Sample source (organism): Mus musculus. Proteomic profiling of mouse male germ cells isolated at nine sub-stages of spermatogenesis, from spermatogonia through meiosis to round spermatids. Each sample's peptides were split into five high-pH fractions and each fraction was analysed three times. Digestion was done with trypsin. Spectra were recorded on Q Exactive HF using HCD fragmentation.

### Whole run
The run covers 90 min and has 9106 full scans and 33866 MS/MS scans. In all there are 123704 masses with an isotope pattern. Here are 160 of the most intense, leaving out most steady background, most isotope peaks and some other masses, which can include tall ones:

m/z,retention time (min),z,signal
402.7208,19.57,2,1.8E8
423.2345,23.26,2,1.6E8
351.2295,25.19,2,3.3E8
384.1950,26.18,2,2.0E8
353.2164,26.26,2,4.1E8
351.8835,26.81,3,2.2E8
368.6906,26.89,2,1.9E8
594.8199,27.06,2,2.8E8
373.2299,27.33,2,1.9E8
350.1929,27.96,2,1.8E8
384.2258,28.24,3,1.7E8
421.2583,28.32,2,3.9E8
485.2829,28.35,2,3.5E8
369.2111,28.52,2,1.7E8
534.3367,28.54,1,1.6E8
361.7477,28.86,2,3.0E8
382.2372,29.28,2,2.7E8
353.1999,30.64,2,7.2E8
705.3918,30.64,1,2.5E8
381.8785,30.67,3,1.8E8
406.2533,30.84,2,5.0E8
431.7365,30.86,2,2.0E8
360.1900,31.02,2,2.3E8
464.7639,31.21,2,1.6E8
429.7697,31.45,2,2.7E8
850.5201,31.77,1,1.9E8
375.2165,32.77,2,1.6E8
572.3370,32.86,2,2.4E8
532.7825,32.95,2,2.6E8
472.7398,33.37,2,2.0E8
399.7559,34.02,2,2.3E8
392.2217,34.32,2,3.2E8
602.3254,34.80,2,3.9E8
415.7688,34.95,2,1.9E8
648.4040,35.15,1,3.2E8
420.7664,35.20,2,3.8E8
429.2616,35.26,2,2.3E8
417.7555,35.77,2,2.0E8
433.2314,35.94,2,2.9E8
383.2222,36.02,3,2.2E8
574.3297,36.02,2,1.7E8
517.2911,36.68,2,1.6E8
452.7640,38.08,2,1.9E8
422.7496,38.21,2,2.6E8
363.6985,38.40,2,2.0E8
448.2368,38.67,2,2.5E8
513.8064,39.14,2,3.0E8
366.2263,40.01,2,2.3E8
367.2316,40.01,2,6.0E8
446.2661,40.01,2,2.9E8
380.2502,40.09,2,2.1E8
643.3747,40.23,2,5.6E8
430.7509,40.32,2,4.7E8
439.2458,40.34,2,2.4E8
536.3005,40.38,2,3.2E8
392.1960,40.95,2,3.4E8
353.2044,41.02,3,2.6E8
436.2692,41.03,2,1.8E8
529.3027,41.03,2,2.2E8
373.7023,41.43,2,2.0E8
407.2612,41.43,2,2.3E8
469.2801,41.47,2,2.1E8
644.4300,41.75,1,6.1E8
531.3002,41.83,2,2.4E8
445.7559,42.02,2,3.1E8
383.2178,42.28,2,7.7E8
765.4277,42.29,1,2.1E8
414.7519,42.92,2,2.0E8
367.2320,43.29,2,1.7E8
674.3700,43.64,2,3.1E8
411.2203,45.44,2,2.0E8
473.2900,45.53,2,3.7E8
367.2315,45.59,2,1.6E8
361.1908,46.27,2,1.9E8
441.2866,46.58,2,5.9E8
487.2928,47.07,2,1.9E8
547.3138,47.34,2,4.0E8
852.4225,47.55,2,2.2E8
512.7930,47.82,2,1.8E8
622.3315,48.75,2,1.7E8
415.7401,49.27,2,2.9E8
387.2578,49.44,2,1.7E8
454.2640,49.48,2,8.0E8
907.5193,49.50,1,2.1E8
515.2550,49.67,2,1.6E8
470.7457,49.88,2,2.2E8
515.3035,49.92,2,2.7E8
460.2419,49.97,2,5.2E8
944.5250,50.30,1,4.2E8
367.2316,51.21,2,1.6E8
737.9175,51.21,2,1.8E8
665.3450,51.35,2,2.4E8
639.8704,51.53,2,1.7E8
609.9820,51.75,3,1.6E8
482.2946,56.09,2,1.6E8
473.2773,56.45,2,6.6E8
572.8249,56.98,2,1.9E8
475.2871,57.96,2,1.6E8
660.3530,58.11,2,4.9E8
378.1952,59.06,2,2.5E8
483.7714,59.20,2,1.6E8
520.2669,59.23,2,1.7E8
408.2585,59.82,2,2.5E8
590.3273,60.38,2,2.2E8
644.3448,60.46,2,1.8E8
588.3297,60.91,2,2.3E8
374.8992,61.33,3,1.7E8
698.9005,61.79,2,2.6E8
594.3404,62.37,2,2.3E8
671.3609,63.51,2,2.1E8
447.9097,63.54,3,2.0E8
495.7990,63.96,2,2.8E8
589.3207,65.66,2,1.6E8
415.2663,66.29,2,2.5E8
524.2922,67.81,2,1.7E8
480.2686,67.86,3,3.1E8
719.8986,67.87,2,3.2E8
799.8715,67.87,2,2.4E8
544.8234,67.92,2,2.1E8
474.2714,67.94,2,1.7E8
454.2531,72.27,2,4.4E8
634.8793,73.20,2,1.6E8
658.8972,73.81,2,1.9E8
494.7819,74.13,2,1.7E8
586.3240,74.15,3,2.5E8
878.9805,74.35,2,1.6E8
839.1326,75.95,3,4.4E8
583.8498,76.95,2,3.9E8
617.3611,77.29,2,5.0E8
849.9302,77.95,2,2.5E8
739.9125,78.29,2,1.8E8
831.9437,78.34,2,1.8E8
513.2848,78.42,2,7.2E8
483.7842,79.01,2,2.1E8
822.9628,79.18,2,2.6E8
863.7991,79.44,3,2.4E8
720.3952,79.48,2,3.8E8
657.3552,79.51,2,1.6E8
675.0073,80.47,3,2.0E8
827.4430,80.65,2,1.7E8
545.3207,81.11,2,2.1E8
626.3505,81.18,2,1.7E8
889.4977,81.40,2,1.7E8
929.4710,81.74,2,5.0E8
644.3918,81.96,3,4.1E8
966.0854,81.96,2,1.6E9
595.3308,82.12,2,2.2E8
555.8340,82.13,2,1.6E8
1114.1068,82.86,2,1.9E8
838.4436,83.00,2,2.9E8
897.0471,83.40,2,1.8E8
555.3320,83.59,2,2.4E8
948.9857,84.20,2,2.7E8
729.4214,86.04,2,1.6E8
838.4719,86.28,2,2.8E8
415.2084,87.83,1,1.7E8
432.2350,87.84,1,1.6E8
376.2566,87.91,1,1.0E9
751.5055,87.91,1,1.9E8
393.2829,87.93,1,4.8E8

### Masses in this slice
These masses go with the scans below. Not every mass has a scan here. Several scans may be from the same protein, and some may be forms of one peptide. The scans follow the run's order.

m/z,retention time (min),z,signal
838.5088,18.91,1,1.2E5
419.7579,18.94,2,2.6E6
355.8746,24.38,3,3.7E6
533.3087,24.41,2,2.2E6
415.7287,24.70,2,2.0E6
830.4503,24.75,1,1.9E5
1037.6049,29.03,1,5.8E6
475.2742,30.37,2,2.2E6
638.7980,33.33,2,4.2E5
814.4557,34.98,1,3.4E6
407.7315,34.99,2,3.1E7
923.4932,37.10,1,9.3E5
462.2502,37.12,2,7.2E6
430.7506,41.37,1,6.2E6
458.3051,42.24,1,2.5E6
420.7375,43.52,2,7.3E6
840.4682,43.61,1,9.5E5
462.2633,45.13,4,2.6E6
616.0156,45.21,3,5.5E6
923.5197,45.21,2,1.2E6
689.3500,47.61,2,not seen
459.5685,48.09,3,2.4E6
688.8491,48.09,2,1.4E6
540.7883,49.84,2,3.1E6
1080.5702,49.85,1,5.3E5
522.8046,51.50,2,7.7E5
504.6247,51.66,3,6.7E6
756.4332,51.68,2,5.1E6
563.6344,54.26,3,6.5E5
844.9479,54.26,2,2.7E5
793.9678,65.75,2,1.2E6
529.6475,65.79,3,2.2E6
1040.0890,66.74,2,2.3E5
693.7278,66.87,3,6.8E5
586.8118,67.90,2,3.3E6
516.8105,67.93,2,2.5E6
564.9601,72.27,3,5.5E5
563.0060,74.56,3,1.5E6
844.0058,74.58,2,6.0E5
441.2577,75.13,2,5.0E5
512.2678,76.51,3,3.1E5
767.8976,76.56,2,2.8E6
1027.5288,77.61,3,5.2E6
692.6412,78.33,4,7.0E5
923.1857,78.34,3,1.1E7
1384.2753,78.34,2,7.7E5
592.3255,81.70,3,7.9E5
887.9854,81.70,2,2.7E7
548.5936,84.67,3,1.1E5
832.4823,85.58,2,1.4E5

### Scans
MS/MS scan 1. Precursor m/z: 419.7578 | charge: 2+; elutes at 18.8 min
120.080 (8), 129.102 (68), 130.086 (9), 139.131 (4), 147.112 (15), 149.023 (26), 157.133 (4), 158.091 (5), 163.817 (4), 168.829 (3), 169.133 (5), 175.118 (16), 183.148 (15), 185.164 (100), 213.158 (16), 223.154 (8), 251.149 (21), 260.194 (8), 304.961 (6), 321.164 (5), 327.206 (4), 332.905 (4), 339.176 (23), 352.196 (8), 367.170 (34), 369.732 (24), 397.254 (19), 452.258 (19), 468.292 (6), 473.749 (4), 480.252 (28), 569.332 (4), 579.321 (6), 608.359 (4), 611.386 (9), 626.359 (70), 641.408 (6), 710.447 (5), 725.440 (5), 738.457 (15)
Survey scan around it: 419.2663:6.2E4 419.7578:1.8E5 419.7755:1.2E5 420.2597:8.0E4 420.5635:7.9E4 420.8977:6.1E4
Potential peptides: {"LVGTAHLK": "very high, 99%"}
Protein: Coiled-coil and C2 domain-containing protein 1B (Cc2d1b, Q8BRN9)
Annotated peaks:
147.112  y1 +K
260.194  y2 +L
397.254  y3 +H
468.292  y4 +A
569.332  y5 +T
626.359  y6 +G
213.158  b2 +LV
579.321  b6
129.102  y1-H2O
130.086  y1-NH3
185.164  a2
223.154  internal HL-CO
251.149  internal HL
367.170  internal GTAH

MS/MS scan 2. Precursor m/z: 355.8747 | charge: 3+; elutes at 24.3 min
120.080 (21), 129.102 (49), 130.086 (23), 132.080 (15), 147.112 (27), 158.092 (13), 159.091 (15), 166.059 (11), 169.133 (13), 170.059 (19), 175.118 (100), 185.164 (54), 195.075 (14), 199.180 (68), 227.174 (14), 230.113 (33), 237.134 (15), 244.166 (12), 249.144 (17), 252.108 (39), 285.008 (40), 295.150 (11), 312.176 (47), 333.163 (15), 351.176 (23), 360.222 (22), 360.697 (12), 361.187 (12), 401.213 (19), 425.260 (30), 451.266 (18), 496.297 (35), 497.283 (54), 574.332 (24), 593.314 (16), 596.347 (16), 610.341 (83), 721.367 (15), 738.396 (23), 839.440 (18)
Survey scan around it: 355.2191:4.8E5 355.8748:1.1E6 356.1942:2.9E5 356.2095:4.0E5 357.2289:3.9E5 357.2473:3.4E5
Potential peptides: {"IITQNALHR": "very high, 99%"}
Protein: Sodium channel modifier 1 (Scnm1, Q8K136)
Annotated peaks:
175.118  y1 +R
312.176  y2 +H
425.260  y3 +L
496.297  y4 +A
610.341  y5 +N
738.396  y6 +Q
839.440  y7 +T
227.174  b2 +II
158.092  y1-NH3
295.150  y2-NH3
593.314  y5-NH3
721.367  y6-NH3
361.187  y6-NH3++
199.180  a2
230.113  internal TQ

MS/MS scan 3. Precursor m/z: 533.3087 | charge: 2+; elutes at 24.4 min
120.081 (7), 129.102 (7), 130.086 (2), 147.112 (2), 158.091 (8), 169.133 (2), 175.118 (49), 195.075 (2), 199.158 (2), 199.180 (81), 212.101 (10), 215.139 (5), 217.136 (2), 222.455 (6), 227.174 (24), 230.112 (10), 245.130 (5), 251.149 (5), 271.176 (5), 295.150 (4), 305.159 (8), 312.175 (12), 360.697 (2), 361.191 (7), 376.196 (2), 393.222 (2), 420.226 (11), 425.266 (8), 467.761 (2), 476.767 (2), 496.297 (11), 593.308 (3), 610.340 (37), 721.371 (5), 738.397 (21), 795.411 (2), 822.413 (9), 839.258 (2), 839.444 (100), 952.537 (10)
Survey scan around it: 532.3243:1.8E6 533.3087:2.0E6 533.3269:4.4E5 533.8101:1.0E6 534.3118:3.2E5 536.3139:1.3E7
Same neutral mass as scan 2, at another charge and at about the same time. Recurring here: that scan's b2, y1, y2, y4, y5, y6 and y7.
Potential peptides: {"IITQNALHR": "very high, 99%"}
Protein: Sodium channel modifier 1 (Scnm1, Q8K136)
Annotated peaks:
175.118  y1 +R
312.175  y2 +H
496.297  y4 +AL
610.340  y5 +N
738.397  y6 +Q
839.444  y7 +T
420.226  y7++
476.767  y8++ +I
227.174  b2 +II
158.091  y1-NH3
295.150  y2-NH3
593.308  y5-NH3
721.371  y6-NH3
361.191  y6-NH3++
822.413  y7-NH3
467.761  y8-H2O++
199.180  a2
212.101  internal TQ-H2O
215.139  internal IT
230.112  internal TQ
251.149  internal LH

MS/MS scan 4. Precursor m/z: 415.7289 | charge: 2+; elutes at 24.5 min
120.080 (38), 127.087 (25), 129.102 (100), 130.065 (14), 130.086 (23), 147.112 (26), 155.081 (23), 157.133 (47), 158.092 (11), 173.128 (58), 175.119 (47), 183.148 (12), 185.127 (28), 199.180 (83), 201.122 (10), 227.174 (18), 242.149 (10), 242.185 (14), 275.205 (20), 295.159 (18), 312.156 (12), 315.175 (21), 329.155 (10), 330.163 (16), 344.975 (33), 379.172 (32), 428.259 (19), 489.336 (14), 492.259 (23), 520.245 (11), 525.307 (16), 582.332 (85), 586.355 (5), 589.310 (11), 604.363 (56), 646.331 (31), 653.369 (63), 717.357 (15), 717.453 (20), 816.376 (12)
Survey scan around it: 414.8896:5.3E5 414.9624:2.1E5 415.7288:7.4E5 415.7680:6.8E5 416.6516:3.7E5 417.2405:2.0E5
Potential peptides: {"IAGPIGM(+15.99)R": "very high, 99%"}
Protein: Piwi-like protein 2 (Piwil2, Q8CDG1)
Annotated peaks:
175.119  y1 +R
379.172  y3 +GM(+15.99)
492.259  y4 +I
589.310  y5 +P
295.159  y5++
646.331  y6 +G
185.127  b2 +IA
242.149  b3 +G
158.092  y1-NH3
315.175  y3-CH4SO
428.259  y4-CH4SO
582.332  y6-CH4SO
653.369  y7-CH4SO
157.133  a2

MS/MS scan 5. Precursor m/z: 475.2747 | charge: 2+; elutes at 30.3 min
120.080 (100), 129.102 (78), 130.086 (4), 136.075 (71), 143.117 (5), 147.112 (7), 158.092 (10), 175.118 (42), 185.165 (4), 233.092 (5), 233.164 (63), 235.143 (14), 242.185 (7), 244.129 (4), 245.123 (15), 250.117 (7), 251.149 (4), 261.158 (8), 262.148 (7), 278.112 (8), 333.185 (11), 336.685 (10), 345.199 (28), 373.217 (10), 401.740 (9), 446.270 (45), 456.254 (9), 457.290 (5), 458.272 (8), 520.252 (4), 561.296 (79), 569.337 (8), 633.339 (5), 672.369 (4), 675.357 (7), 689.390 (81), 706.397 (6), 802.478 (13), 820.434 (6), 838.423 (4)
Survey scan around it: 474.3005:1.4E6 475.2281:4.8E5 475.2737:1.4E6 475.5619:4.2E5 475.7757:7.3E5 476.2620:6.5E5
Potential peptides: {"FLKDLASR": "very high, 99%"}
Protein: DNA repair nuclease/redox regulator APEX1 (Apex1, P28352)
Annotated peaks:
175.118  y1 +R
262.148  y2 +S
333.185  y3 +A
446.270  y4 +L
561.296  y5 +D
689.390  y6 +K
345.199  y6++
802.478  y7 +L
401.740  y7++
261.158  b2 +FL
158.092  y1-NH3
245.123  y2-NH3
672.369  y6-NH3
336.685  y6-NH3++
244.129  b4-NH3++
233.164  a2
242.185  internal LK
120.080  immonium F

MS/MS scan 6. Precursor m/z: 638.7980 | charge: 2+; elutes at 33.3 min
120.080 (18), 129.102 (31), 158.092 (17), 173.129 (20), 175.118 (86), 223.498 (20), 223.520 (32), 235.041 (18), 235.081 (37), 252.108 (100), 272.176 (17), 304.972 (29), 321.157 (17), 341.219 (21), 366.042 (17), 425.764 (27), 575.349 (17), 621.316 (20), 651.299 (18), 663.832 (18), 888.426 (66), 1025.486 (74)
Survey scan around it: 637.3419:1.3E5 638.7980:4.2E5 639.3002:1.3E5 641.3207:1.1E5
Potential peptides: {"HNHGAYQFFR": "high, 90%"}
Protein: N-alpha-acetyltransferase 40 (Naa40, Q8VE10)
Annotated peaks:
175.118  y1 +R
888.426  y7
1025.486  y8 +H
252.108  b2 +HN
158.092  y1-NH3
235.081  b2-NH3
120.080  immonium F

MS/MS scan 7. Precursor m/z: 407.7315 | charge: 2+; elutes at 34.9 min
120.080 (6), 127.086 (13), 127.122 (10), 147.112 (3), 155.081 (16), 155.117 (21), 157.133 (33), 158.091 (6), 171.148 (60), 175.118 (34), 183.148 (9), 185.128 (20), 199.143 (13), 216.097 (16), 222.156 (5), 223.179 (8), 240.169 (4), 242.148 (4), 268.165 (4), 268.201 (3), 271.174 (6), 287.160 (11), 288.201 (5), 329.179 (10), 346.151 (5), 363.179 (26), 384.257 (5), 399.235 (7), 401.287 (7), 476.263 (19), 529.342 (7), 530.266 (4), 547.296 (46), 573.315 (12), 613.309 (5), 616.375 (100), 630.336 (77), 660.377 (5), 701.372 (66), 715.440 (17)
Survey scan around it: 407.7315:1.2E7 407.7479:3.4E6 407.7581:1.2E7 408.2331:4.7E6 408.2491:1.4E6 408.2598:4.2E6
Relative to scan 4, the neutral mass is about 15.99 Da lighter. Recurring here: that scan's b2, b3 and y1. Moved by the same mass, divided by the ion's charge: that scan's y3 to 363.179, y4 to 476.263, y5 to 573.315, y5++ to 287.160, y6 to 630.336.
Potential peptides: {"IAGPIGMR": "very high, 99%"}
Protein: Piwi-like protein 2 (Piwil2, Q8CDG1)
Annotated peaks:
175.118  y1 +R
363.179  y3 +GM
476.263  y4 +I
573.315  y5 +P
287.160  y5++
630.336  y6 +G
701.372  y7 +A
185.128  b2 +IA
242.148  b3 +G
158.091  y1-NH3
346.151  y3-NH3
613.309  y6-NH3
157.133  a2
127.086  internal GP-CO
155.081  internal GP
268.165  internal GPI

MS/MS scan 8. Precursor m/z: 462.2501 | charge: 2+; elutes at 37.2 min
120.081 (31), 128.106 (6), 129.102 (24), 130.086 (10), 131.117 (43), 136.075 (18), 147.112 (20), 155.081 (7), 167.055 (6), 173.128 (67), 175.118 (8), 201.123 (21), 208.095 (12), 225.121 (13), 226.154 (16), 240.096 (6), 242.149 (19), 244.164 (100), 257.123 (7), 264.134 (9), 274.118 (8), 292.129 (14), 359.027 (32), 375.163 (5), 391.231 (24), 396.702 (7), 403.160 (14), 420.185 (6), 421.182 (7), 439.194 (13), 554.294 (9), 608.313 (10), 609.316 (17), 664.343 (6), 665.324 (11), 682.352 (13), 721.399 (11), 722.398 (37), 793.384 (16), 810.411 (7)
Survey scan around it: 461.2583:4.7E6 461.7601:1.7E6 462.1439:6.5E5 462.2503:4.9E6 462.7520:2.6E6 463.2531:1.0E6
Potential peptides: {"LQQYFPK": "very high, 99%"}
Protein: Ubiquitin carboxyl-terminal hydrolase 48 (Usp48, Q3V0C5)
Annotated peaks:
147.112  y1 +K
244.164  y2 +P
391.231  y3 +F
554.294  y4 +Y
682.352  y5 +Q
810.411  y6 +Q
242.149  b2 +LQ
129.102  y1-H2O
130.086  y1-NH3
226.154  y2-H2O
665.324  y5-NH3
793.384  y6-NH3
225.121  b2-NH3
257.123  internal QQ
264.134  internal QY-CO
292.129  internal QY
420.185  internal QQY
439.194  internal QYF
120.081  immonium F
136.075  immonium Y

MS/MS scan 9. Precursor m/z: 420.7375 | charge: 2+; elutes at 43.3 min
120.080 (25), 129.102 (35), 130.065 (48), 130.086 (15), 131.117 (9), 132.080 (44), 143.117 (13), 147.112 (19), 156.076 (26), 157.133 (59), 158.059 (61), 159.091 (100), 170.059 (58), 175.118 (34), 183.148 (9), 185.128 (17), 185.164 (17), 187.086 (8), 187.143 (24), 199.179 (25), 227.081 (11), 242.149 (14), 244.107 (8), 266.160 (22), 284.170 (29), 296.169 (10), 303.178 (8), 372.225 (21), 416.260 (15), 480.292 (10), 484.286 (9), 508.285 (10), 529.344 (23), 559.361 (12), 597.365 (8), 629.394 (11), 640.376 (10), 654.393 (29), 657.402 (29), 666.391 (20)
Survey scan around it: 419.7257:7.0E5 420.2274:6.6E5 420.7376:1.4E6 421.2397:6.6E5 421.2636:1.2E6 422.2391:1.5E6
Potential peptides: {"WGLSLHK": "very high, 99%"}
Protein: Piwi-like protein 2 (Piwil2, Q8CDG1)
Annotated peaks:
147.112  y1 +K
284.170  y2 +H
484.286  y4 +SL
597.365  y5 +L
654.393  y6 +G
244.107  b2 +WG
129.102  y1-H2O
130.086  y1-NH3
266.160  y2-H2O
159.091  immonium W

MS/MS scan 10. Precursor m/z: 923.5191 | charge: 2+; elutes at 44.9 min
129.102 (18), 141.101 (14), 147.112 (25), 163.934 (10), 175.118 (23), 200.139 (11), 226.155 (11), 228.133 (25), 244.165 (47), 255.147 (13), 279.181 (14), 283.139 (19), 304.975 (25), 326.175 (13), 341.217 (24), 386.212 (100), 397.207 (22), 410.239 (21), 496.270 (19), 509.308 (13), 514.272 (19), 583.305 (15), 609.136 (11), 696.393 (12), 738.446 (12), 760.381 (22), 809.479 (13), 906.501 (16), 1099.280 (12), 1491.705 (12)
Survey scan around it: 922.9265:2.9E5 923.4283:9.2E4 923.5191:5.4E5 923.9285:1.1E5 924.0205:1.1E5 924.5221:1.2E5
Potential peptides: {"KPAQTLVSPSHLLTEPK": "high, 90%"}
Protein: Coiled-coil and C2 domain-containing protein 1B (Cc2d1b, Q8BRN9)
Annotated peaks:
147.112  y1 +K
244.165  y2 +P
226.155  b2 +KP
738.446  b7
129.102  y1-H2O
906.501  y8-H2O
279.181  b3-H2O

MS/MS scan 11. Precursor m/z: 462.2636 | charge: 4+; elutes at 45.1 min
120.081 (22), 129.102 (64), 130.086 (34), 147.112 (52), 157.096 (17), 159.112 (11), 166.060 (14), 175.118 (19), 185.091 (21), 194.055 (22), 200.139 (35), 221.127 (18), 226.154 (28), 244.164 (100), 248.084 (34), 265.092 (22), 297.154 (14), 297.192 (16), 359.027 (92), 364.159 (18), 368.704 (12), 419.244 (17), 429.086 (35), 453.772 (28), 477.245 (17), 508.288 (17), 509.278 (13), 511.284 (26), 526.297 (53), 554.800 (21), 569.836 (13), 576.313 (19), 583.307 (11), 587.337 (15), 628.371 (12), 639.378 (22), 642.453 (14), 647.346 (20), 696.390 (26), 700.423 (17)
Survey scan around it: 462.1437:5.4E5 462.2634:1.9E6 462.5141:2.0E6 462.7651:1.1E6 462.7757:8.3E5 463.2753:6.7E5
The same neutral mass as scan 10, at another charge and at about the same time. Recurring here: that scan's b2, y1 and y2.
Potential peptides: {"KPAQTLVSPSHLLTEPK": "very high, 99%"}
Protein: Coiled-coil and C2 domain-containing protein 1B (Cc2d1b, Q8BRN9)
Annotated peaks:
147.112  y1 +K
244.164  y2 +P
587.337  y5 +LTE
700.423  y6 +L
419.244  y7++ +H
511.284  y9++ +PS
554.800  y10++ +S
226.154  b2 +KP
297.192  b3 +A
526.297  b5 +QT
639.378  b6 +L
129.102  y1-H2O
130.086  y1-NH3
508.288  b5-H2O
157.096  internal SP-CO
185.091  internal SP
297.154  internal PAQ

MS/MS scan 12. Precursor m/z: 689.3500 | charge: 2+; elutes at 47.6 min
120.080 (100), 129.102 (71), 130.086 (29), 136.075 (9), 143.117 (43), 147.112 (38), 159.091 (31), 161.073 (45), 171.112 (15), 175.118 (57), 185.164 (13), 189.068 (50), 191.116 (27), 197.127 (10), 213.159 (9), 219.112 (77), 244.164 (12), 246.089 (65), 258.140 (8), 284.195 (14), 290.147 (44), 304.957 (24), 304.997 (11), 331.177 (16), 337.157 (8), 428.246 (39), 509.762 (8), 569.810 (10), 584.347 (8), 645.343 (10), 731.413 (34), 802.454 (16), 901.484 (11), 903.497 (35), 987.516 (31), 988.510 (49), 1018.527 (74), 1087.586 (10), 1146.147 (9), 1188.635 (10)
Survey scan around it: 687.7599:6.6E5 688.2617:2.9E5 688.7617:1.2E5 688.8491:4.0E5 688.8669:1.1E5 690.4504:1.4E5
Potential peptides: {"GMGLDTAFRPPSK with an M+1 precursor": "very high, 99%"}
Protein: Piwi-like protein 2 (Piwil2, Q8CDG1)
Annotated peaks:
147.112  y1 +K
428.246  y4 +PPS
584.347  y5 +R
731.413  y6 +F
802.454  y7 +A
903.497  y8 +T
1018.527  y9 +D
509.762  y9++
1188.635  y11 +GL
189.068  b2 +GM
246.089  b3 +G
129.102  y1-H2O
130.086  y1-NH3
161.073  a2
143.117  internal GL-CO
171.112  internal GL
191.116  internal AF-CO
219.112  internal AF
120.080  immonium F

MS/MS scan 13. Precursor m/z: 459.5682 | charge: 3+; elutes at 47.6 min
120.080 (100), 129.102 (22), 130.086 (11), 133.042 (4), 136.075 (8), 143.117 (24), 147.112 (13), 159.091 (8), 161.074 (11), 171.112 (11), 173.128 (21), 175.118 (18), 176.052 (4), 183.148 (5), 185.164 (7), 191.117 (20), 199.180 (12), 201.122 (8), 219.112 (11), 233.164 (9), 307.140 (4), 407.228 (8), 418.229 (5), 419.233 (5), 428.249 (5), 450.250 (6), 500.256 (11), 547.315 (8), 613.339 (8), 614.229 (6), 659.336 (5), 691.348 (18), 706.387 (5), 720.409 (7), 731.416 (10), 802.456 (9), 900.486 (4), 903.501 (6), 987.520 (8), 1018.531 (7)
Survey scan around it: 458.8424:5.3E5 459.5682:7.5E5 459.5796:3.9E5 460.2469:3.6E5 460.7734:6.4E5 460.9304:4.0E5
Potential peptides: {"GMGLDTAFRPPSK": "very high, 99%"}
Protein: Piwi-like protein 2 (Piwil2, Q8CDG1)
Annotated peaks:
147.112  y1 +K
428.249  y4 +PPS
731.416  y6 +FR
802.456  y7 +A
903.501  y8 +T
1018.531  y9 +D
129.102  y1-H2O
130.086  y1-NH3
161.074  a2
120.080  immonium F
Apparently also in the isolation window: AFAVSSSLITHSR, charge 3, m/z 459.25; its peaks: y1 175.118, b2 219.112, y4 500.256, y5 613.339, y8 900.486, y9 987.520

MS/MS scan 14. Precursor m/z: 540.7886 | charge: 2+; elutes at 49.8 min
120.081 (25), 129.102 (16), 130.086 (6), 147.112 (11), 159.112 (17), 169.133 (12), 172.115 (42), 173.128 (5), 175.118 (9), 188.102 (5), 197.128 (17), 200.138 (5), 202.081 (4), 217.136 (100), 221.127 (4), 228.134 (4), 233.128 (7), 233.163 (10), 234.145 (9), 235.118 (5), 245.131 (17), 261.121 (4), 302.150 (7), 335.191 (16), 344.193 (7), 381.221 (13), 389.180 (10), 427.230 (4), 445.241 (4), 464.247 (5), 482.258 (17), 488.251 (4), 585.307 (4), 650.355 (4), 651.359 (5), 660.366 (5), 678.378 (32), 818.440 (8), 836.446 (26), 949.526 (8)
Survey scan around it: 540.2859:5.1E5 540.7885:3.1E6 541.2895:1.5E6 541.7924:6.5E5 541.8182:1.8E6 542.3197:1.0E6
Potential peptides: {"MLGTPVFTSK": "very high, 99%"}
Protein: Diphthine methyltransferase (Dph7, Q9CYU6)
Annotated peaks:
147.112  y1 +K
234.145  y2 +S
335.191  y3 +T
482.258  y4 +F
678.378  y6 +PV
836.446  y8 +GT
949.526  y9 +L
245.131  b2 +ML
302.150  b3 +G
129.102  y1-H2O
130.086  y1-NH3
464.247  y4-H2O
660.366  y6-H2O
818.440  y8-H2O
217.136  a2
169.133  internal PV-CO
197.128  internal PV
344.193  internal PVF
445.241  internal TPVF
120.081  immonium F

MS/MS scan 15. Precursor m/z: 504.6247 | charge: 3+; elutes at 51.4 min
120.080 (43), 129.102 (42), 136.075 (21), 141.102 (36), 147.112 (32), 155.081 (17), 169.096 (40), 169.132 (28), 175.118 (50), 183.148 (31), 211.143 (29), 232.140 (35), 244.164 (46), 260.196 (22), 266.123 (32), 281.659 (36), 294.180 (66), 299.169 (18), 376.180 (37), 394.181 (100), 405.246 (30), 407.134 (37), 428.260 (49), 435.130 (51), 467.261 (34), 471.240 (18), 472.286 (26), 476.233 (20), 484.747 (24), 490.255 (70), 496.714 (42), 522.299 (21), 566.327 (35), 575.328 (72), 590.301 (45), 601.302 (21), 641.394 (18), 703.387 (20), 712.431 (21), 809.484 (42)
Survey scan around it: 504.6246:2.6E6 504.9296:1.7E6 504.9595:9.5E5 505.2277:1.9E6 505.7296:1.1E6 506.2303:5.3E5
Potential peptides: {"HQQPVLPAGLQVPK": "very high, 99%"}
Protein: Exosome complex component 10 (Exosc10, P56960)
Annotated peaks:
147.112  y1 +K
244.164  y2 +P
641.394  y6
712.431  y7 +A
809.484  y8 +P
405.246  y8++
266.123  b2 +HQ
394.181  b3 +Q
590.301  b5 +PV
703.387  b6 +L
129.102  y1-H2O
299.169  internal GLQ
467.261  internal PAGLQ
566.327  internal PAGLQV

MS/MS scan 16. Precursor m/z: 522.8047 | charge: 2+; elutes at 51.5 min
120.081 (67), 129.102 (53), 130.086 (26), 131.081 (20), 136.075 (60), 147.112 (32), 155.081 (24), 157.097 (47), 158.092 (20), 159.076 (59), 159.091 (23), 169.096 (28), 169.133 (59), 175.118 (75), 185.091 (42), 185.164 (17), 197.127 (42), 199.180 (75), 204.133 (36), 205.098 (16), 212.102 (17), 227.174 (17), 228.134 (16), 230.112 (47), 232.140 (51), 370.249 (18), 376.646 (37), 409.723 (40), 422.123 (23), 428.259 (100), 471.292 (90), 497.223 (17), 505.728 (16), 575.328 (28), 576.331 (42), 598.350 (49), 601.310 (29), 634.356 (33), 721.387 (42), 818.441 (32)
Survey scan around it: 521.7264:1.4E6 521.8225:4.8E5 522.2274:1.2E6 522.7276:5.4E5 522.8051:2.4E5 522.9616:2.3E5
Potential peptides: {"LLPSYPGIGK": "very high, 99%"}
Protein: Serine/threonine-protein kinase Nek4 (Nek4, Q9Z1J2)
Annotated peaks:
147.112  y1 +K
204.133  y2 +G
471.292  y5 +PGI
634.356  y6 +Y
721.387  y7 +S
818.441  y8 +P
409.723  y8++
227.174  b2 +LL
129.102  y1-H2O
130.086  y1-NH3
199.180  a2
228.134  internal GIG
136.075  immonium Y

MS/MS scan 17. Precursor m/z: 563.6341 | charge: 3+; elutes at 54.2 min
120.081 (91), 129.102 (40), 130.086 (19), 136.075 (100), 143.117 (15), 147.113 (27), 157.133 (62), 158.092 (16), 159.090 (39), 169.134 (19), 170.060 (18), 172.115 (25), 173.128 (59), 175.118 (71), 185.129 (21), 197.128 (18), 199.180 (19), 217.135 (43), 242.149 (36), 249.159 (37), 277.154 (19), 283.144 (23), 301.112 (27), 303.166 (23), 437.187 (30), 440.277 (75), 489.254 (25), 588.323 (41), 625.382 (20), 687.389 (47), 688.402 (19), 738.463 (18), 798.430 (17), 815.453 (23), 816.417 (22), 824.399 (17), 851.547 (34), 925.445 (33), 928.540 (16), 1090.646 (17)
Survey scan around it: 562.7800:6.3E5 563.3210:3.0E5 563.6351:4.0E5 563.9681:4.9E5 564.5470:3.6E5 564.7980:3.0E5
Potential peptides: {"GNHQPVQLQVVWQR": "very high, 99%"}
Protein: Exosome complex component 10 (Exosc10, P56960)
Annotated peaks:
175.118  y1 +R
489.254  y3 +WQ
588.323  y4 +V
687.389  y5 +V
815.453  y6 +Q
928.540  y7 +L
437.187  b4
158.092  y1-NH3
798.430  y6-NH3
159.090  immonium W

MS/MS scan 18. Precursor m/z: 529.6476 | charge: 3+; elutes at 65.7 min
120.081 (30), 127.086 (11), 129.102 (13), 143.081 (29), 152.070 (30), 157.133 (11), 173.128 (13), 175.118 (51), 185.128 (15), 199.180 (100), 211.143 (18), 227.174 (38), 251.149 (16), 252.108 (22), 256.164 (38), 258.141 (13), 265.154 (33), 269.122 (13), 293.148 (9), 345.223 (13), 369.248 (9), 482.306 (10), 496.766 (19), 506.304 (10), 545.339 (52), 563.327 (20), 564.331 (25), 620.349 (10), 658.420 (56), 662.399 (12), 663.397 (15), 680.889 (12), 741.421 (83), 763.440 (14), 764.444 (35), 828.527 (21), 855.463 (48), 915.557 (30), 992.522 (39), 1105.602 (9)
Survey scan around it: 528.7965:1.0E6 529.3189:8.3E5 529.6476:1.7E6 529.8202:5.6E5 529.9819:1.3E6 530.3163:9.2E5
Potential peptides: {"LLAALLHNPQLVER": "very high, 99%"}
Protein: Ncbp2 antisense 2 (head to head) (Ncbp2as2, A0A0J9YTR2)
Annotated peaks:
175.118  y1 +R
741.421  y6
855.463  y7 +N
992.522  y8 +H
496.766  y8++
1105.602  y9 +L
680.889  y12++ +AAL
227.174  b2 +LL
369.248  b4 +AA
199.180  a2
256.164  internal LAA

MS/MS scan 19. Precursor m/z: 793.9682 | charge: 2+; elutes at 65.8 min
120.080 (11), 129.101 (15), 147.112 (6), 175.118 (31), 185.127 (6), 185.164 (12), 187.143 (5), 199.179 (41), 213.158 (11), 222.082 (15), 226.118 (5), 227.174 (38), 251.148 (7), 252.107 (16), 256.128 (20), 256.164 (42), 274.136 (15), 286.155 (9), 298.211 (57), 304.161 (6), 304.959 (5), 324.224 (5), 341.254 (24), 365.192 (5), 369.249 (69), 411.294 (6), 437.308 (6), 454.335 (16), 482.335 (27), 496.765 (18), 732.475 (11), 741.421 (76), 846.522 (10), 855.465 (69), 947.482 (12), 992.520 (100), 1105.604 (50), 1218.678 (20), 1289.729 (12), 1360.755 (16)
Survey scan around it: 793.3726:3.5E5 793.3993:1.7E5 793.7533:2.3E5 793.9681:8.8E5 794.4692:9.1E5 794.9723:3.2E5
The same neutral mass as scan 18, at another charge and at about the same time. The peaks in common include scan 18's b2, b4, y1, y6, y7, y8, y8++ and y9.
Potential peptides: {"LLAALLHNPQLVER": "very high, 99%"}
Protein: Ncbp2 antisense 2 (head to head) (Ncbp2as2, A0A0J9YTR2)
Annotated peaks:
175.118  y1 +R
304.161  y2 +E
741.421  y6
855.465  y7 +N
992.520  y8 +H
496.765  y8++
1105.604  y9 +L
1218.678  y10 +L
1289.729  y11 +A
1360.755  y12 +A
227.174  b2 +LL
298.211  b3 +A
369.249  b4 +A
482.335  b5 +L
732.475  b7 +LH
846.522  b8 +N
199.179  a2
341.254  a4
454.335  a5
185.127  internal LA
185.164  internal LV-CO
213.158  internal LV
226.118  internal PQ
251.148  internal LH
252.107  internal HN
256.164  internal LAA
365.192  internal LHN

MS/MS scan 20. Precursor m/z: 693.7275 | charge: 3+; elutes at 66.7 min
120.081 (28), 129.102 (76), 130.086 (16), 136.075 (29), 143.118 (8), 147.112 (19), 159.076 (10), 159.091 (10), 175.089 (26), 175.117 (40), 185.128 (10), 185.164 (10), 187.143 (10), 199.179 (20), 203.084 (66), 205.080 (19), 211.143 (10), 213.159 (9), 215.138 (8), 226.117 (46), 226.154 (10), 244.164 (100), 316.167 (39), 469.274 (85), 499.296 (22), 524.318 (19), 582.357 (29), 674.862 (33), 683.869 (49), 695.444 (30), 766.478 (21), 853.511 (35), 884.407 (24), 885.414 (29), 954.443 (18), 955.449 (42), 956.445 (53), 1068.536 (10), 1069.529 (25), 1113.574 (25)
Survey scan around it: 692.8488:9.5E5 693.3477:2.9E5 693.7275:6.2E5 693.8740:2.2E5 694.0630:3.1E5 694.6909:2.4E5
Potential peptides: {"KVVLQGSGEGTGLSALLPQPK": "high, 90%"}
Protein: Papillary Renal Cell carcinoma (Translocation-associated) (Prcc, Q9EQC8)
Annotated peaks:
147.112  y1 +K
244.164  y2 +P
469.274  y4 +PQ
582.357  y5 +L
695.444  y6 +L
766.478  y7 +A
853.511  y8 +S
1113.574  b12
129.102  y1-H2O
130.086  y1-NH3
226.154  y2-H2O
211.143  b2-NH3
683.869  b15-H2O++

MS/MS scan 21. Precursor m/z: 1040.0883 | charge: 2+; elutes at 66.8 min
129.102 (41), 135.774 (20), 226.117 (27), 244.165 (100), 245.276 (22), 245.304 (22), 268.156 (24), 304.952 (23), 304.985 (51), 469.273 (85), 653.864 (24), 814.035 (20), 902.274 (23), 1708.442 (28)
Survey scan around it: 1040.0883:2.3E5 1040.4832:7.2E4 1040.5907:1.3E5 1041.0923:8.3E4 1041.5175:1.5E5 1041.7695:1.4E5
Potential peptides: {"KVVLQGSGEGTGLSALLPQPK": "low, 60%"}
Protein: Papillary Renal Cell carcinoma (Translocation-associated) (Prcc, Q9EQC8), if the peptide is right
Annotated peaks:
244.165  y2 +PK
469.273  y4 +PQ
129.102  y1-H2O

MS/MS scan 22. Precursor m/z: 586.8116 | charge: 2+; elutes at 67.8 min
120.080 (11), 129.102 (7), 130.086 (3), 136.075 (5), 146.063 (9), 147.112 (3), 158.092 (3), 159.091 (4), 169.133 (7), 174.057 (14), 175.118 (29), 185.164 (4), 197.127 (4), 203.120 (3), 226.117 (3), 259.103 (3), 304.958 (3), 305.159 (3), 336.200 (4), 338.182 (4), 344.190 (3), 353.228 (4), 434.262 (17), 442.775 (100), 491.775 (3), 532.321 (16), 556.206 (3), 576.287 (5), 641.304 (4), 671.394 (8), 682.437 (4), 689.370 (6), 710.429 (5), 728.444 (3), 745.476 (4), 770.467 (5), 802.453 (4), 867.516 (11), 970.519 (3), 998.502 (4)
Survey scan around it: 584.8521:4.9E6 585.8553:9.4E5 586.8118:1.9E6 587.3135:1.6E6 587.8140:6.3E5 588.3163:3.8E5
Potential peptides: {"(+42.01)-MDPVRPLFR": "very high, 99%"}
Protein: Piwi-like protein 2 (Piwil2, Q8CDG1)
Annotated peaks:
175.118  y1 +R
532.321  y4 +PLF
442.775  y7++ +PVR
174.057  b1 +(+42.01)-M
641.304  b5
998.502  b8 +PLF
158.092  y1-NH3
305.159  y2-NH3
671.394  y5-NH3
336.200  y5-NH3++
770.467  y6-NH3
867.516  y7-NH3
434.262  y7-NH3++
491.775  y8-NH3++
146.063  a1
970.519  a8
169.133  internal PV-CO
197.127  internal PV
353.228  internal PVR
710.429  internal PVRPLF
120.080  immonium F

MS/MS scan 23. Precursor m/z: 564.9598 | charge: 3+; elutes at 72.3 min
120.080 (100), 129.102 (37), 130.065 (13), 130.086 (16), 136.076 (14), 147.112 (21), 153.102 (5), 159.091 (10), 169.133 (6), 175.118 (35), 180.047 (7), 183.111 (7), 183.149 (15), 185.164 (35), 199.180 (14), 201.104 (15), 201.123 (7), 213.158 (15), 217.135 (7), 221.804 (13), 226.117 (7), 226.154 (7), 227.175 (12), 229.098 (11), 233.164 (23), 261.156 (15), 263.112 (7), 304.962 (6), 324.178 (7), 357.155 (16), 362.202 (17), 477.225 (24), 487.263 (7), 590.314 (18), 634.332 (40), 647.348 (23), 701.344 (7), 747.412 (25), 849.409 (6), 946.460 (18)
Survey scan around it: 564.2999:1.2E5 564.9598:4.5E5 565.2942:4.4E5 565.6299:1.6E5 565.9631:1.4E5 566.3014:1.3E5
Potential peptides: {"KPFNFLPMQIN(+0.98)TNK": "very high, 98%"}
Protein: Pericentriolar material 1 protein (Pcm1, Q9R0L6)
Annotated peaks:
147.112  y1 +K
261.156  y2 +N
362.202  y3 +T
477.225  y4 +N(+0.98)
590.314  y5 +I
849.409  y7 +MQ
946.460  y8 +P
226.154  b2 +KP
487.263  b4 +FN
634.332  b5 +F
747.412  b6 +L
129.102  y1-H2O
130.086  y1-NH3
701.344  y6-NH3
201.104  internal PM-CO
229.098  internal PM
357.155  internal PMQ
120.080  immonium F

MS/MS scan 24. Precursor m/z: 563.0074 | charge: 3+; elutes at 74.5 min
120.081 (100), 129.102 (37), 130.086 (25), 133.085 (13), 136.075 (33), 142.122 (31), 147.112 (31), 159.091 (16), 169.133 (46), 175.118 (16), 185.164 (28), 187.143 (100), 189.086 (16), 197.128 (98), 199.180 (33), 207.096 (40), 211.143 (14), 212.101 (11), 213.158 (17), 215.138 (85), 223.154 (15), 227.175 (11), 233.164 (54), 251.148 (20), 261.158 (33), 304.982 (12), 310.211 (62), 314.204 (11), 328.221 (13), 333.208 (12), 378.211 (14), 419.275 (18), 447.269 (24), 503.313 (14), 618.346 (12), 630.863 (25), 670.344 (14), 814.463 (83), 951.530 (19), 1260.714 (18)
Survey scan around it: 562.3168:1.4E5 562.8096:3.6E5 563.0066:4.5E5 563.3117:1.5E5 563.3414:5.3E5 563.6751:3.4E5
Potential peptides: {"ITLVPVLHPVDGLSVK": "very high, 99%"}
Protein: Cytochrome P450 26B1 (Cyp26b1, Q811W2)
Annotated peaks:
147.112  y1 +K
333.208  y3 +SV
503.313  y5 +GL
618.346  y6 +D
814.463  y8 +PV
951.530  y9 +H
1260.714  y12 +PVL
630.863  y12++
215.138  b2 +IT
328.221  b3 +L
129.102  y1-H2O
130.086  y1-NH3
197.128  b2-H2O
310.211  b3-H2O
187.143  a2
185.164  internal LV-CO
213.158  internal LV
223.154  internal LH-CO
251.148  internal LH
314.204  internal TLV
447.269  internal PVLH

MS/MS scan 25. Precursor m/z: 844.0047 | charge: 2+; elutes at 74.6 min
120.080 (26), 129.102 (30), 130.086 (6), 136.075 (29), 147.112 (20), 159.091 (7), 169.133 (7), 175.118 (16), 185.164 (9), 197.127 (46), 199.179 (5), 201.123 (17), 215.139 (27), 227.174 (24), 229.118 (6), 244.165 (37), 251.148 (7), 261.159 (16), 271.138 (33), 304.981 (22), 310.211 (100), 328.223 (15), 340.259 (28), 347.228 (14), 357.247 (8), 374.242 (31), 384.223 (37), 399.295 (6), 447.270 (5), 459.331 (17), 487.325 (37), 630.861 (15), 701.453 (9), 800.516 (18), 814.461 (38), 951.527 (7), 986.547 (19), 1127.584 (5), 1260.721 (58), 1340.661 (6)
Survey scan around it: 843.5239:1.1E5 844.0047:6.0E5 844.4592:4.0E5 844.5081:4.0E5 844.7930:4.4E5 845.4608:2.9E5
Same neutral mass as scan 24, at another charge and at about the same time. The peaks in common include scan 24's b2, b3, y1, y8, y9, y12 and y12++.
Potential peptides: {"ITLVPVLHPVDGLSVK": "high, 90%"}
Protein: Cytochrome P450 26B1 (Cyp26b1, Q811W2)
Annotated peaks:
147.112  y1 +K
814.461  y8
951.527  y9 +H
1260.721  y12 +PVL
630.861  y12++
215.139  b2 +IT
328.223  b3 +L
129.102  y1-H2O
130.086  y1-NH3
197.127  b2-H2O
310.211  b3-H2O
447.270  internal PVLH

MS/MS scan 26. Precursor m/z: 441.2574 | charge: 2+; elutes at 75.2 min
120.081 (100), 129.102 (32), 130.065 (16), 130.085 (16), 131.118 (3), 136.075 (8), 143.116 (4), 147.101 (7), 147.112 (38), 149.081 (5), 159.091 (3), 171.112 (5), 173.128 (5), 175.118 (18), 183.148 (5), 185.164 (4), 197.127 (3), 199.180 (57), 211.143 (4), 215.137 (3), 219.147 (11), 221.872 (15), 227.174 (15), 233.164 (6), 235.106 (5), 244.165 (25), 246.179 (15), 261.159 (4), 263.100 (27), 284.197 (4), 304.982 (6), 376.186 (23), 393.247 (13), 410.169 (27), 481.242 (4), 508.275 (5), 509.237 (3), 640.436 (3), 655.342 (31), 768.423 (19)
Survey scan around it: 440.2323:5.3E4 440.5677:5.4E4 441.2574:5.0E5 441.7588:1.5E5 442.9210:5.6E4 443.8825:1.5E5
Potential peptides: {"ILDFFVK": "high, 95%"}
Protein: Olfactory receptor (Or52d3, Q8VGX8)
Annotated peaks:
147.112  y1 +K
246.179  y2 +V
393.247  y3 +F
655.342  y5 +DF
768.423  y6 +L
227.174  b2 +IL
129.102  y1-H2O
130.085  y1-NH3
199.180  a2
235.106  internal DF-CO
263.100  internal DF
376.186  internal LDF
410.169  internal DFF
509.237  internal DFFV
120.081  immonium F

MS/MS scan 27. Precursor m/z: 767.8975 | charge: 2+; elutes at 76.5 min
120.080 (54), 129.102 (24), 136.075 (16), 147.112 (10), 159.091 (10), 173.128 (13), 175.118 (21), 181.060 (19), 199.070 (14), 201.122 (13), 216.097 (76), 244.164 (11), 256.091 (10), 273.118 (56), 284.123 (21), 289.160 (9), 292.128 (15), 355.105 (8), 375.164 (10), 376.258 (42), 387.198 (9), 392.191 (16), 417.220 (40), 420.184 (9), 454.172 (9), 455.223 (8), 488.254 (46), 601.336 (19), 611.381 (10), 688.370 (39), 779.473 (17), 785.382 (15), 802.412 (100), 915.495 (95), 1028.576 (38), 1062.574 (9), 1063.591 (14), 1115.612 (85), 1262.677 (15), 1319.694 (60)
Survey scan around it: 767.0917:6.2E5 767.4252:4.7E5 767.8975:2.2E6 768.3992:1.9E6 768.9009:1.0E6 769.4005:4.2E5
Potential peptides: {"SQGFSLLNSLAGANR": "very high, 99%"}
Protein: Alpha- and gamma-adaptin-binding protein p34 (Aagab, Q8R2R3)
Annotated peaks:
175.118  y1 +R
289.160  y2 +N
417.220  y4 +GA
488.254  y5 +A
601.336  y6 +L
688.370  y7 +S
802.412  y8 +N
915.495  y9 +L
1028.576  y10 +L
1115.612  y11 +S
1262.677  y12 +F
1319.694  y13 +G
216.097  b2 +SQ
273.118  b3 +G
420.184  b4 +F
785.382  y8-NH3
199.070  b2-NH3
256.091  b3-NH3
392.191  a4
173.128  internal SL-CO
201.122  internal SL
292.128  internal GFS
120.080  immonium F

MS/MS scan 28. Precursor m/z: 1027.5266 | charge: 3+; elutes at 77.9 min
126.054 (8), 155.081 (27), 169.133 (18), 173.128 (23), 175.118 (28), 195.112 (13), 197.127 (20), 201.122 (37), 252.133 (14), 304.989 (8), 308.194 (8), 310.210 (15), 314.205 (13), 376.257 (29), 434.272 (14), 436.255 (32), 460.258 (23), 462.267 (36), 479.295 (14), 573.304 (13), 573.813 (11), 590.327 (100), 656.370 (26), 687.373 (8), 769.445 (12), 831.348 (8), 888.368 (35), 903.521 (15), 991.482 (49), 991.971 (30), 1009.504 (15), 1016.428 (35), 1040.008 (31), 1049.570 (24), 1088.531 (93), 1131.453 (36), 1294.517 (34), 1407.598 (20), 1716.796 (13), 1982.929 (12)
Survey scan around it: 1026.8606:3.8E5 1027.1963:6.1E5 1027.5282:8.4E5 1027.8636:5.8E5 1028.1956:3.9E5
Potential peptides: {"SLLPGPPLQPPPPAPVLLYDQGSSGQC(+57.02)HR with an M+2 precursor": "high, 90%"}
Protein: Dual specificity protein phosphatase (Dusp9, Q7TNL7)
Annotated peaks:
175.118  y1 +R
831.348  y7
888.368  y8 +G
1016.428  y9 +Q
1131.453  y10 +D
1294.517  y11 +Y
1407.598  y12 +L
1716.796  y15 +PVL
991.482  y18++ +PPA
1040.008  y19++ +P
1088.531  y20++ +P
201.122  b2 +SL
314.205  b3 +L
903.521  b9
173.128  a2
155.081  internal PG
169.133  internal PV-CO
195.112  internal PP
197.127  internal PV
252.133  internal PGP
308.194  internal PPL
310.210  internal PVL
436.255  internal PPLQ
462.267  internal PGPPL
590.327  internal PGPPLQ

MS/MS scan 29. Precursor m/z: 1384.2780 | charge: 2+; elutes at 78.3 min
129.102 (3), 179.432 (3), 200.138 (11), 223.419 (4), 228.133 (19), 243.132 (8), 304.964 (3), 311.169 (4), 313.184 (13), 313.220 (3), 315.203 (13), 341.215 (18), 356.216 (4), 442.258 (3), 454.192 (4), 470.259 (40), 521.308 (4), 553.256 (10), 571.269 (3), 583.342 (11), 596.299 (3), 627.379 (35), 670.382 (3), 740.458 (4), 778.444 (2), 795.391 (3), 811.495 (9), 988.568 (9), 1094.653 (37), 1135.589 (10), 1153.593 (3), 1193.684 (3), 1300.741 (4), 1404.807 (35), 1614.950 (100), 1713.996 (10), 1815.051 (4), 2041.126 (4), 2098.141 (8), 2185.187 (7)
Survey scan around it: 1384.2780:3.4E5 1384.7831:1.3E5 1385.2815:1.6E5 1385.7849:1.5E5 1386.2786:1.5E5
Potential peptides: {"NLLEISGPETVPLPNVPSVALPSKPAK": "very high, 99%"}
Protein: Charged multivesicular body protein 4b (Chmp4b, Q9D8B3)
Annotated peaks:
315.203  y3 +PAK
627.379  y6 +PSK
740.458  y7 +L
811.495  y8 +A
1094.653  y11 +PSV
1404.807  y14 +PNV
1614.950  y16 +PL
1713.996  y17 +V
1815.051  y18 +T
2041.126  y20 +PE
2098.141  y21 +G
2185.187  y22 +S
228.133  b2 +NL
341.215  b3 +L
470.259  b4 +E
583.342  b5 +I
670.382  b6 +S
1153.593  b11
129.102  y1-H2O
1135.589  b11-H2O
200.138  a2
313.220  a3
243.132  internal LE
311.169  internal PNV
313.184  internal PSK
356.216  internal LLE
521.308  internal PLPNV

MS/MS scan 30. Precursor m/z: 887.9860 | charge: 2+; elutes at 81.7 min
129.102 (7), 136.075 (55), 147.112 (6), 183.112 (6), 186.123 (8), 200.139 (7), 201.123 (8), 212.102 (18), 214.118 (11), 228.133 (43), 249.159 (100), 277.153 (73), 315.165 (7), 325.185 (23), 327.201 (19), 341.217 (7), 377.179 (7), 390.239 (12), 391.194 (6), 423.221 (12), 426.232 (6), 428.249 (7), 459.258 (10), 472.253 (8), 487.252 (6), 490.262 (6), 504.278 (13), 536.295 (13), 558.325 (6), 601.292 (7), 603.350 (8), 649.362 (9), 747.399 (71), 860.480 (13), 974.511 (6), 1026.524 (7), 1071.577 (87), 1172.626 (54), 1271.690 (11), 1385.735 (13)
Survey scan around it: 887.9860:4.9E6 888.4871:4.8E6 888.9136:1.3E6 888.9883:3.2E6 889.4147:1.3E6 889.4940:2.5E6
Potential peptides: {"YILNVTPNLPNLFEK": "very high, 99%"}
Protein: Dual specificity protein phosphatase (Dusp9, Q7TNL7)
Annotated peaks:
147.112  y1 +K
423.221  y3 +FE
747.399  y6 +PNL
860.480  y7 +L
1071.577  y9 +PN
536.295  y9++
1172.626  y10 +T
1271.690  y11 +V
1385.735  y12 +N
277.153  b2 +YI
390.239  b3 +L
504.278  b4 +N
603.350  b5 +V
129.102  y1-H2O
487.252  b4-NH3
249.159  a2
183.112  internal VT-H2O
186.123  internal NV-CO
200.139  internal LN-CO
201.123  internal VT
212.102  internal PN
214.118  internal NV
228.133  internal LN
315.165  internal NVT
325.185  internal PNL
327.201  internal LNV
341.217  internal ILN
426.232  internal TPNL
428.249  internal LNVT
472.253  internal PNLF
601.292  internal PNLFE
649.362  internal PNLPNL
136.075  immonium Y

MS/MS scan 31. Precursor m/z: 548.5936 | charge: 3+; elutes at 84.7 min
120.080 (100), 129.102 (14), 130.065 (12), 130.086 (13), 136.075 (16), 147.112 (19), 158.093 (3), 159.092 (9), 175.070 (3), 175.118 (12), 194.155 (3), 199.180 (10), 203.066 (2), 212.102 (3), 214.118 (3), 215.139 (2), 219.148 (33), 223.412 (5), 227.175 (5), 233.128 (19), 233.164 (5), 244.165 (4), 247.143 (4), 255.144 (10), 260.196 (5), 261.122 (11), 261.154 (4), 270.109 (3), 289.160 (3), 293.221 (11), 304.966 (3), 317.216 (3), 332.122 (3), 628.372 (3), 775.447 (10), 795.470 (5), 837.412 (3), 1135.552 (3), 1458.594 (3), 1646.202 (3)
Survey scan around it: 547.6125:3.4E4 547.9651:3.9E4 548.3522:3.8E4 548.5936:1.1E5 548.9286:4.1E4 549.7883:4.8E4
Potential peptides: unidentified

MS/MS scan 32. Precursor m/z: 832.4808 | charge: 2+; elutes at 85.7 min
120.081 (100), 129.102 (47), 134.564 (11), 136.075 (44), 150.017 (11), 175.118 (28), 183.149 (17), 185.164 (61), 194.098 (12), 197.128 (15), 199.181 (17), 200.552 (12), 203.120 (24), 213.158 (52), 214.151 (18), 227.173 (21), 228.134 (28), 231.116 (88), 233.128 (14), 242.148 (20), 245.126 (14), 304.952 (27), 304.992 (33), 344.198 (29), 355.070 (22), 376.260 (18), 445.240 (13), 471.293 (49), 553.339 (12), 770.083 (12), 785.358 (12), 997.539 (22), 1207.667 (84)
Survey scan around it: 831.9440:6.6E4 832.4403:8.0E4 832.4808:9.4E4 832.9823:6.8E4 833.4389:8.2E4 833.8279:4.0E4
Potential peptides: {"MVLLPLPAFEPLPAR": "high, 90%"}
Protein: SPOC domain-containing protein 1 (Spocd1, B1ASB6)
Annotated peaks:
175.118  y1 +R
553.339  y5
997.539  y9
1207.667  y11 +PL
231.116  b2 +MV
344.198  b3 +L
203.120  a2
120.081  immonium F

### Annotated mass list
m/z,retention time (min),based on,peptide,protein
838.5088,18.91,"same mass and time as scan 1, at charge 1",LVGTAHLK,Cc2d1b
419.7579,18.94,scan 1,LVGTAHLK,Cc2d1b
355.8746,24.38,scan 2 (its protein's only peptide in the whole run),IITQNALHR,Scnm1 (rests on one peptide)
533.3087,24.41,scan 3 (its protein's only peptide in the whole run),IITQNALHR,Scnm1 (rests on one peptide)
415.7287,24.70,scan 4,IAGPIGM(+15.99)R,Piwil2
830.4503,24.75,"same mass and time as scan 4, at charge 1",IAGPIGM(+15.99)R,Piwil2
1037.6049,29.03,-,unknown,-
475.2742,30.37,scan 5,FLKDLASR,Apex1
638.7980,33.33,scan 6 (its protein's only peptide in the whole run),HNHGAYQFFR,Naa40 (rests on one peptide)
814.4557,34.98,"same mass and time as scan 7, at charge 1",IAGPIGMR,Piwil2
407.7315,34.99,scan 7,IAGPIGMR,Piwil2
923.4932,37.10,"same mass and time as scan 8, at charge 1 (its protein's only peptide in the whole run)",LQQYFPK,Usp48 (rests on one peptide)
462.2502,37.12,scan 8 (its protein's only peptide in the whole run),LQQYFPK,Usp48 (rests on one peptide)
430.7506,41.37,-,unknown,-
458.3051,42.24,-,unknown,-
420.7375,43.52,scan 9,WGLSLHK,Piwil2
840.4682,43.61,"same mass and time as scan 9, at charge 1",WGLSLHK,Piwil2
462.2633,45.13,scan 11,KPAQTLVSPSHLLTEPK,Cc2d1b
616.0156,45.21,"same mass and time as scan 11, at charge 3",KPAQTLVSPSHLLTEPK,Cc2d1b
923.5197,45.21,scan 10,KPAQTLVSPSHLLTEPK,Cc2d1b
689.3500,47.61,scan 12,GMGLDTAFRPPSK with an M+1 precursor,Piwil2
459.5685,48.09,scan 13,GMGLDTAFRPPSK,Piwil2
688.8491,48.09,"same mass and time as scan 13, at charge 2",GMGLDTAFRPPSK,Piwil2
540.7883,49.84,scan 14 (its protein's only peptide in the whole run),MLGTPVFTSK,Dph7 (rests on one peptide)
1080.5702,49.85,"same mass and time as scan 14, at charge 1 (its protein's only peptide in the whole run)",MLGTPVFTSK,Dph7 (rests on one peptide)
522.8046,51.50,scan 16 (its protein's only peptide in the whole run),LLPSYPGIGK,Nek4 (rests on one peptide)
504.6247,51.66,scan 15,HQQPVLPAGLQVPK,Exosc10
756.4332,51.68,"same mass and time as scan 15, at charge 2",HQQPVLPAGLQVPK,Exosc10
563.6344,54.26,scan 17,GNHQPVQLQVVWQR,Exosc10
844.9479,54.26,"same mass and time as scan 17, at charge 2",GNHQPVQLQVVWQR,Exosc10
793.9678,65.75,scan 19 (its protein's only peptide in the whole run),LLAALLHNPQLVER,Ncbp2as2 (rests on one peptide)
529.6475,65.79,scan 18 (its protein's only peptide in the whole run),LLAALLHNPQLVER,Ncbp2as2 (rests on one peptide)
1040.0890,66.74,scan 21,KVVLQGSGEGTGLSALLPQPK (uncertain),"Prcc, if the peptide is right"
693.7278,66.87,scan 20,KVVLQGSGEGTGLSALLPQPK,Prcc
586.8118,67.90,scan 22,(+42.01)-MDPVRPLFR,Piwil2
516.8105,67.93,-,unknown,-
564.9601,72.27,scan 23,KPFNFLPMQIN(+0.98)TNK,Pcm1
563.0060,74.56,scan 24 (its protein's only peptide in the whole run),ITLVPVLHPVDGLSVK,Cyp26b1 (rests on one peptide)
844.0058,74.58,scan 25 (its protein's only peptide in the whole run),ITLVPVLHPVDGLSVK,Cyp26b1 (rests on one peptide)
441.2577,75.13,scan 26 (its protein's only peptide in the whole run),ILDFFVK,Or52d3 (rests on one peptide)
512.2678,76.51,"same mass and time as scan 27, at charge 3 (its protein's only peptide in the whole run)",SQGFSLLNSLAGANR,Aagab (rests on one peptide)
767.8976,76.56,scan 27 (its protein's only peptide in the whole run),SQGFSLLNSLAGANR,Aagab (rests on one peptide)
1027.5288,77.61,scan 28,SLLPGPPLQPPPPAPVLLYDQGSSGQC(+57.02)HR with an M+2 precursor,Dusp9
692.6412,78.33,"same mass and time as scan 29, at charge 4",NLLEISGPETVPLPNVPSVALPSKPAK,Chmp4b
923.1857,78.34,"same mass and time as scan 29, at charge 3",NLLEISGPETVPLPNVPSVALPSKPAK,Chmp4b
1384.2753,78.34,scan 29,NLLEISGPETVPLPNVPSVALPSKPAK,Chmp4b
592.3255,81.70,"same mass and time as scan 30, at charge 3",YILNVTPNLPNLFEK,Dusp9
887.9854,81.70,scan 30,YILNVTPNLPNLFEK,Dusp9
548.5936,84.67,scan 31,unknown,-
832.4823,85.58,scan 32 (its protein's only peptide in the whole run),MVLLPLPAFEPLPAR,Spocd1 (rests on one peptide)

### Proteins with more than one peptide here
- Scans 1, 10 and 11: 2 peptides of Coiled-coil and C2 domain-containing protein 1B (Cc2d1b, Q8BRN9). These scans cover residues 495-511 and 784-791 of its 848 residues.
- Scans 4, 7, 9, 12, 13 and 22: 4 peptides of Piwi-like protein 2 (Piwil2, Q8CDG1). These scans cover residues 1-9, 75-87, 550-556 and 626-633 of its 971 residues.
- Scans 15 and 17: 2 peptides of Exosome complex component 10 (Exosc10, P56960). These scans cover residues 137-150 and 459-472 of its 887 residues.
- Scans 28 and 30: 2 peptides of Dual specificity protein phosphatase (Dusp9, Q7TNL7). These scans cover residues 63-91 and 300-314 of its 452 residues.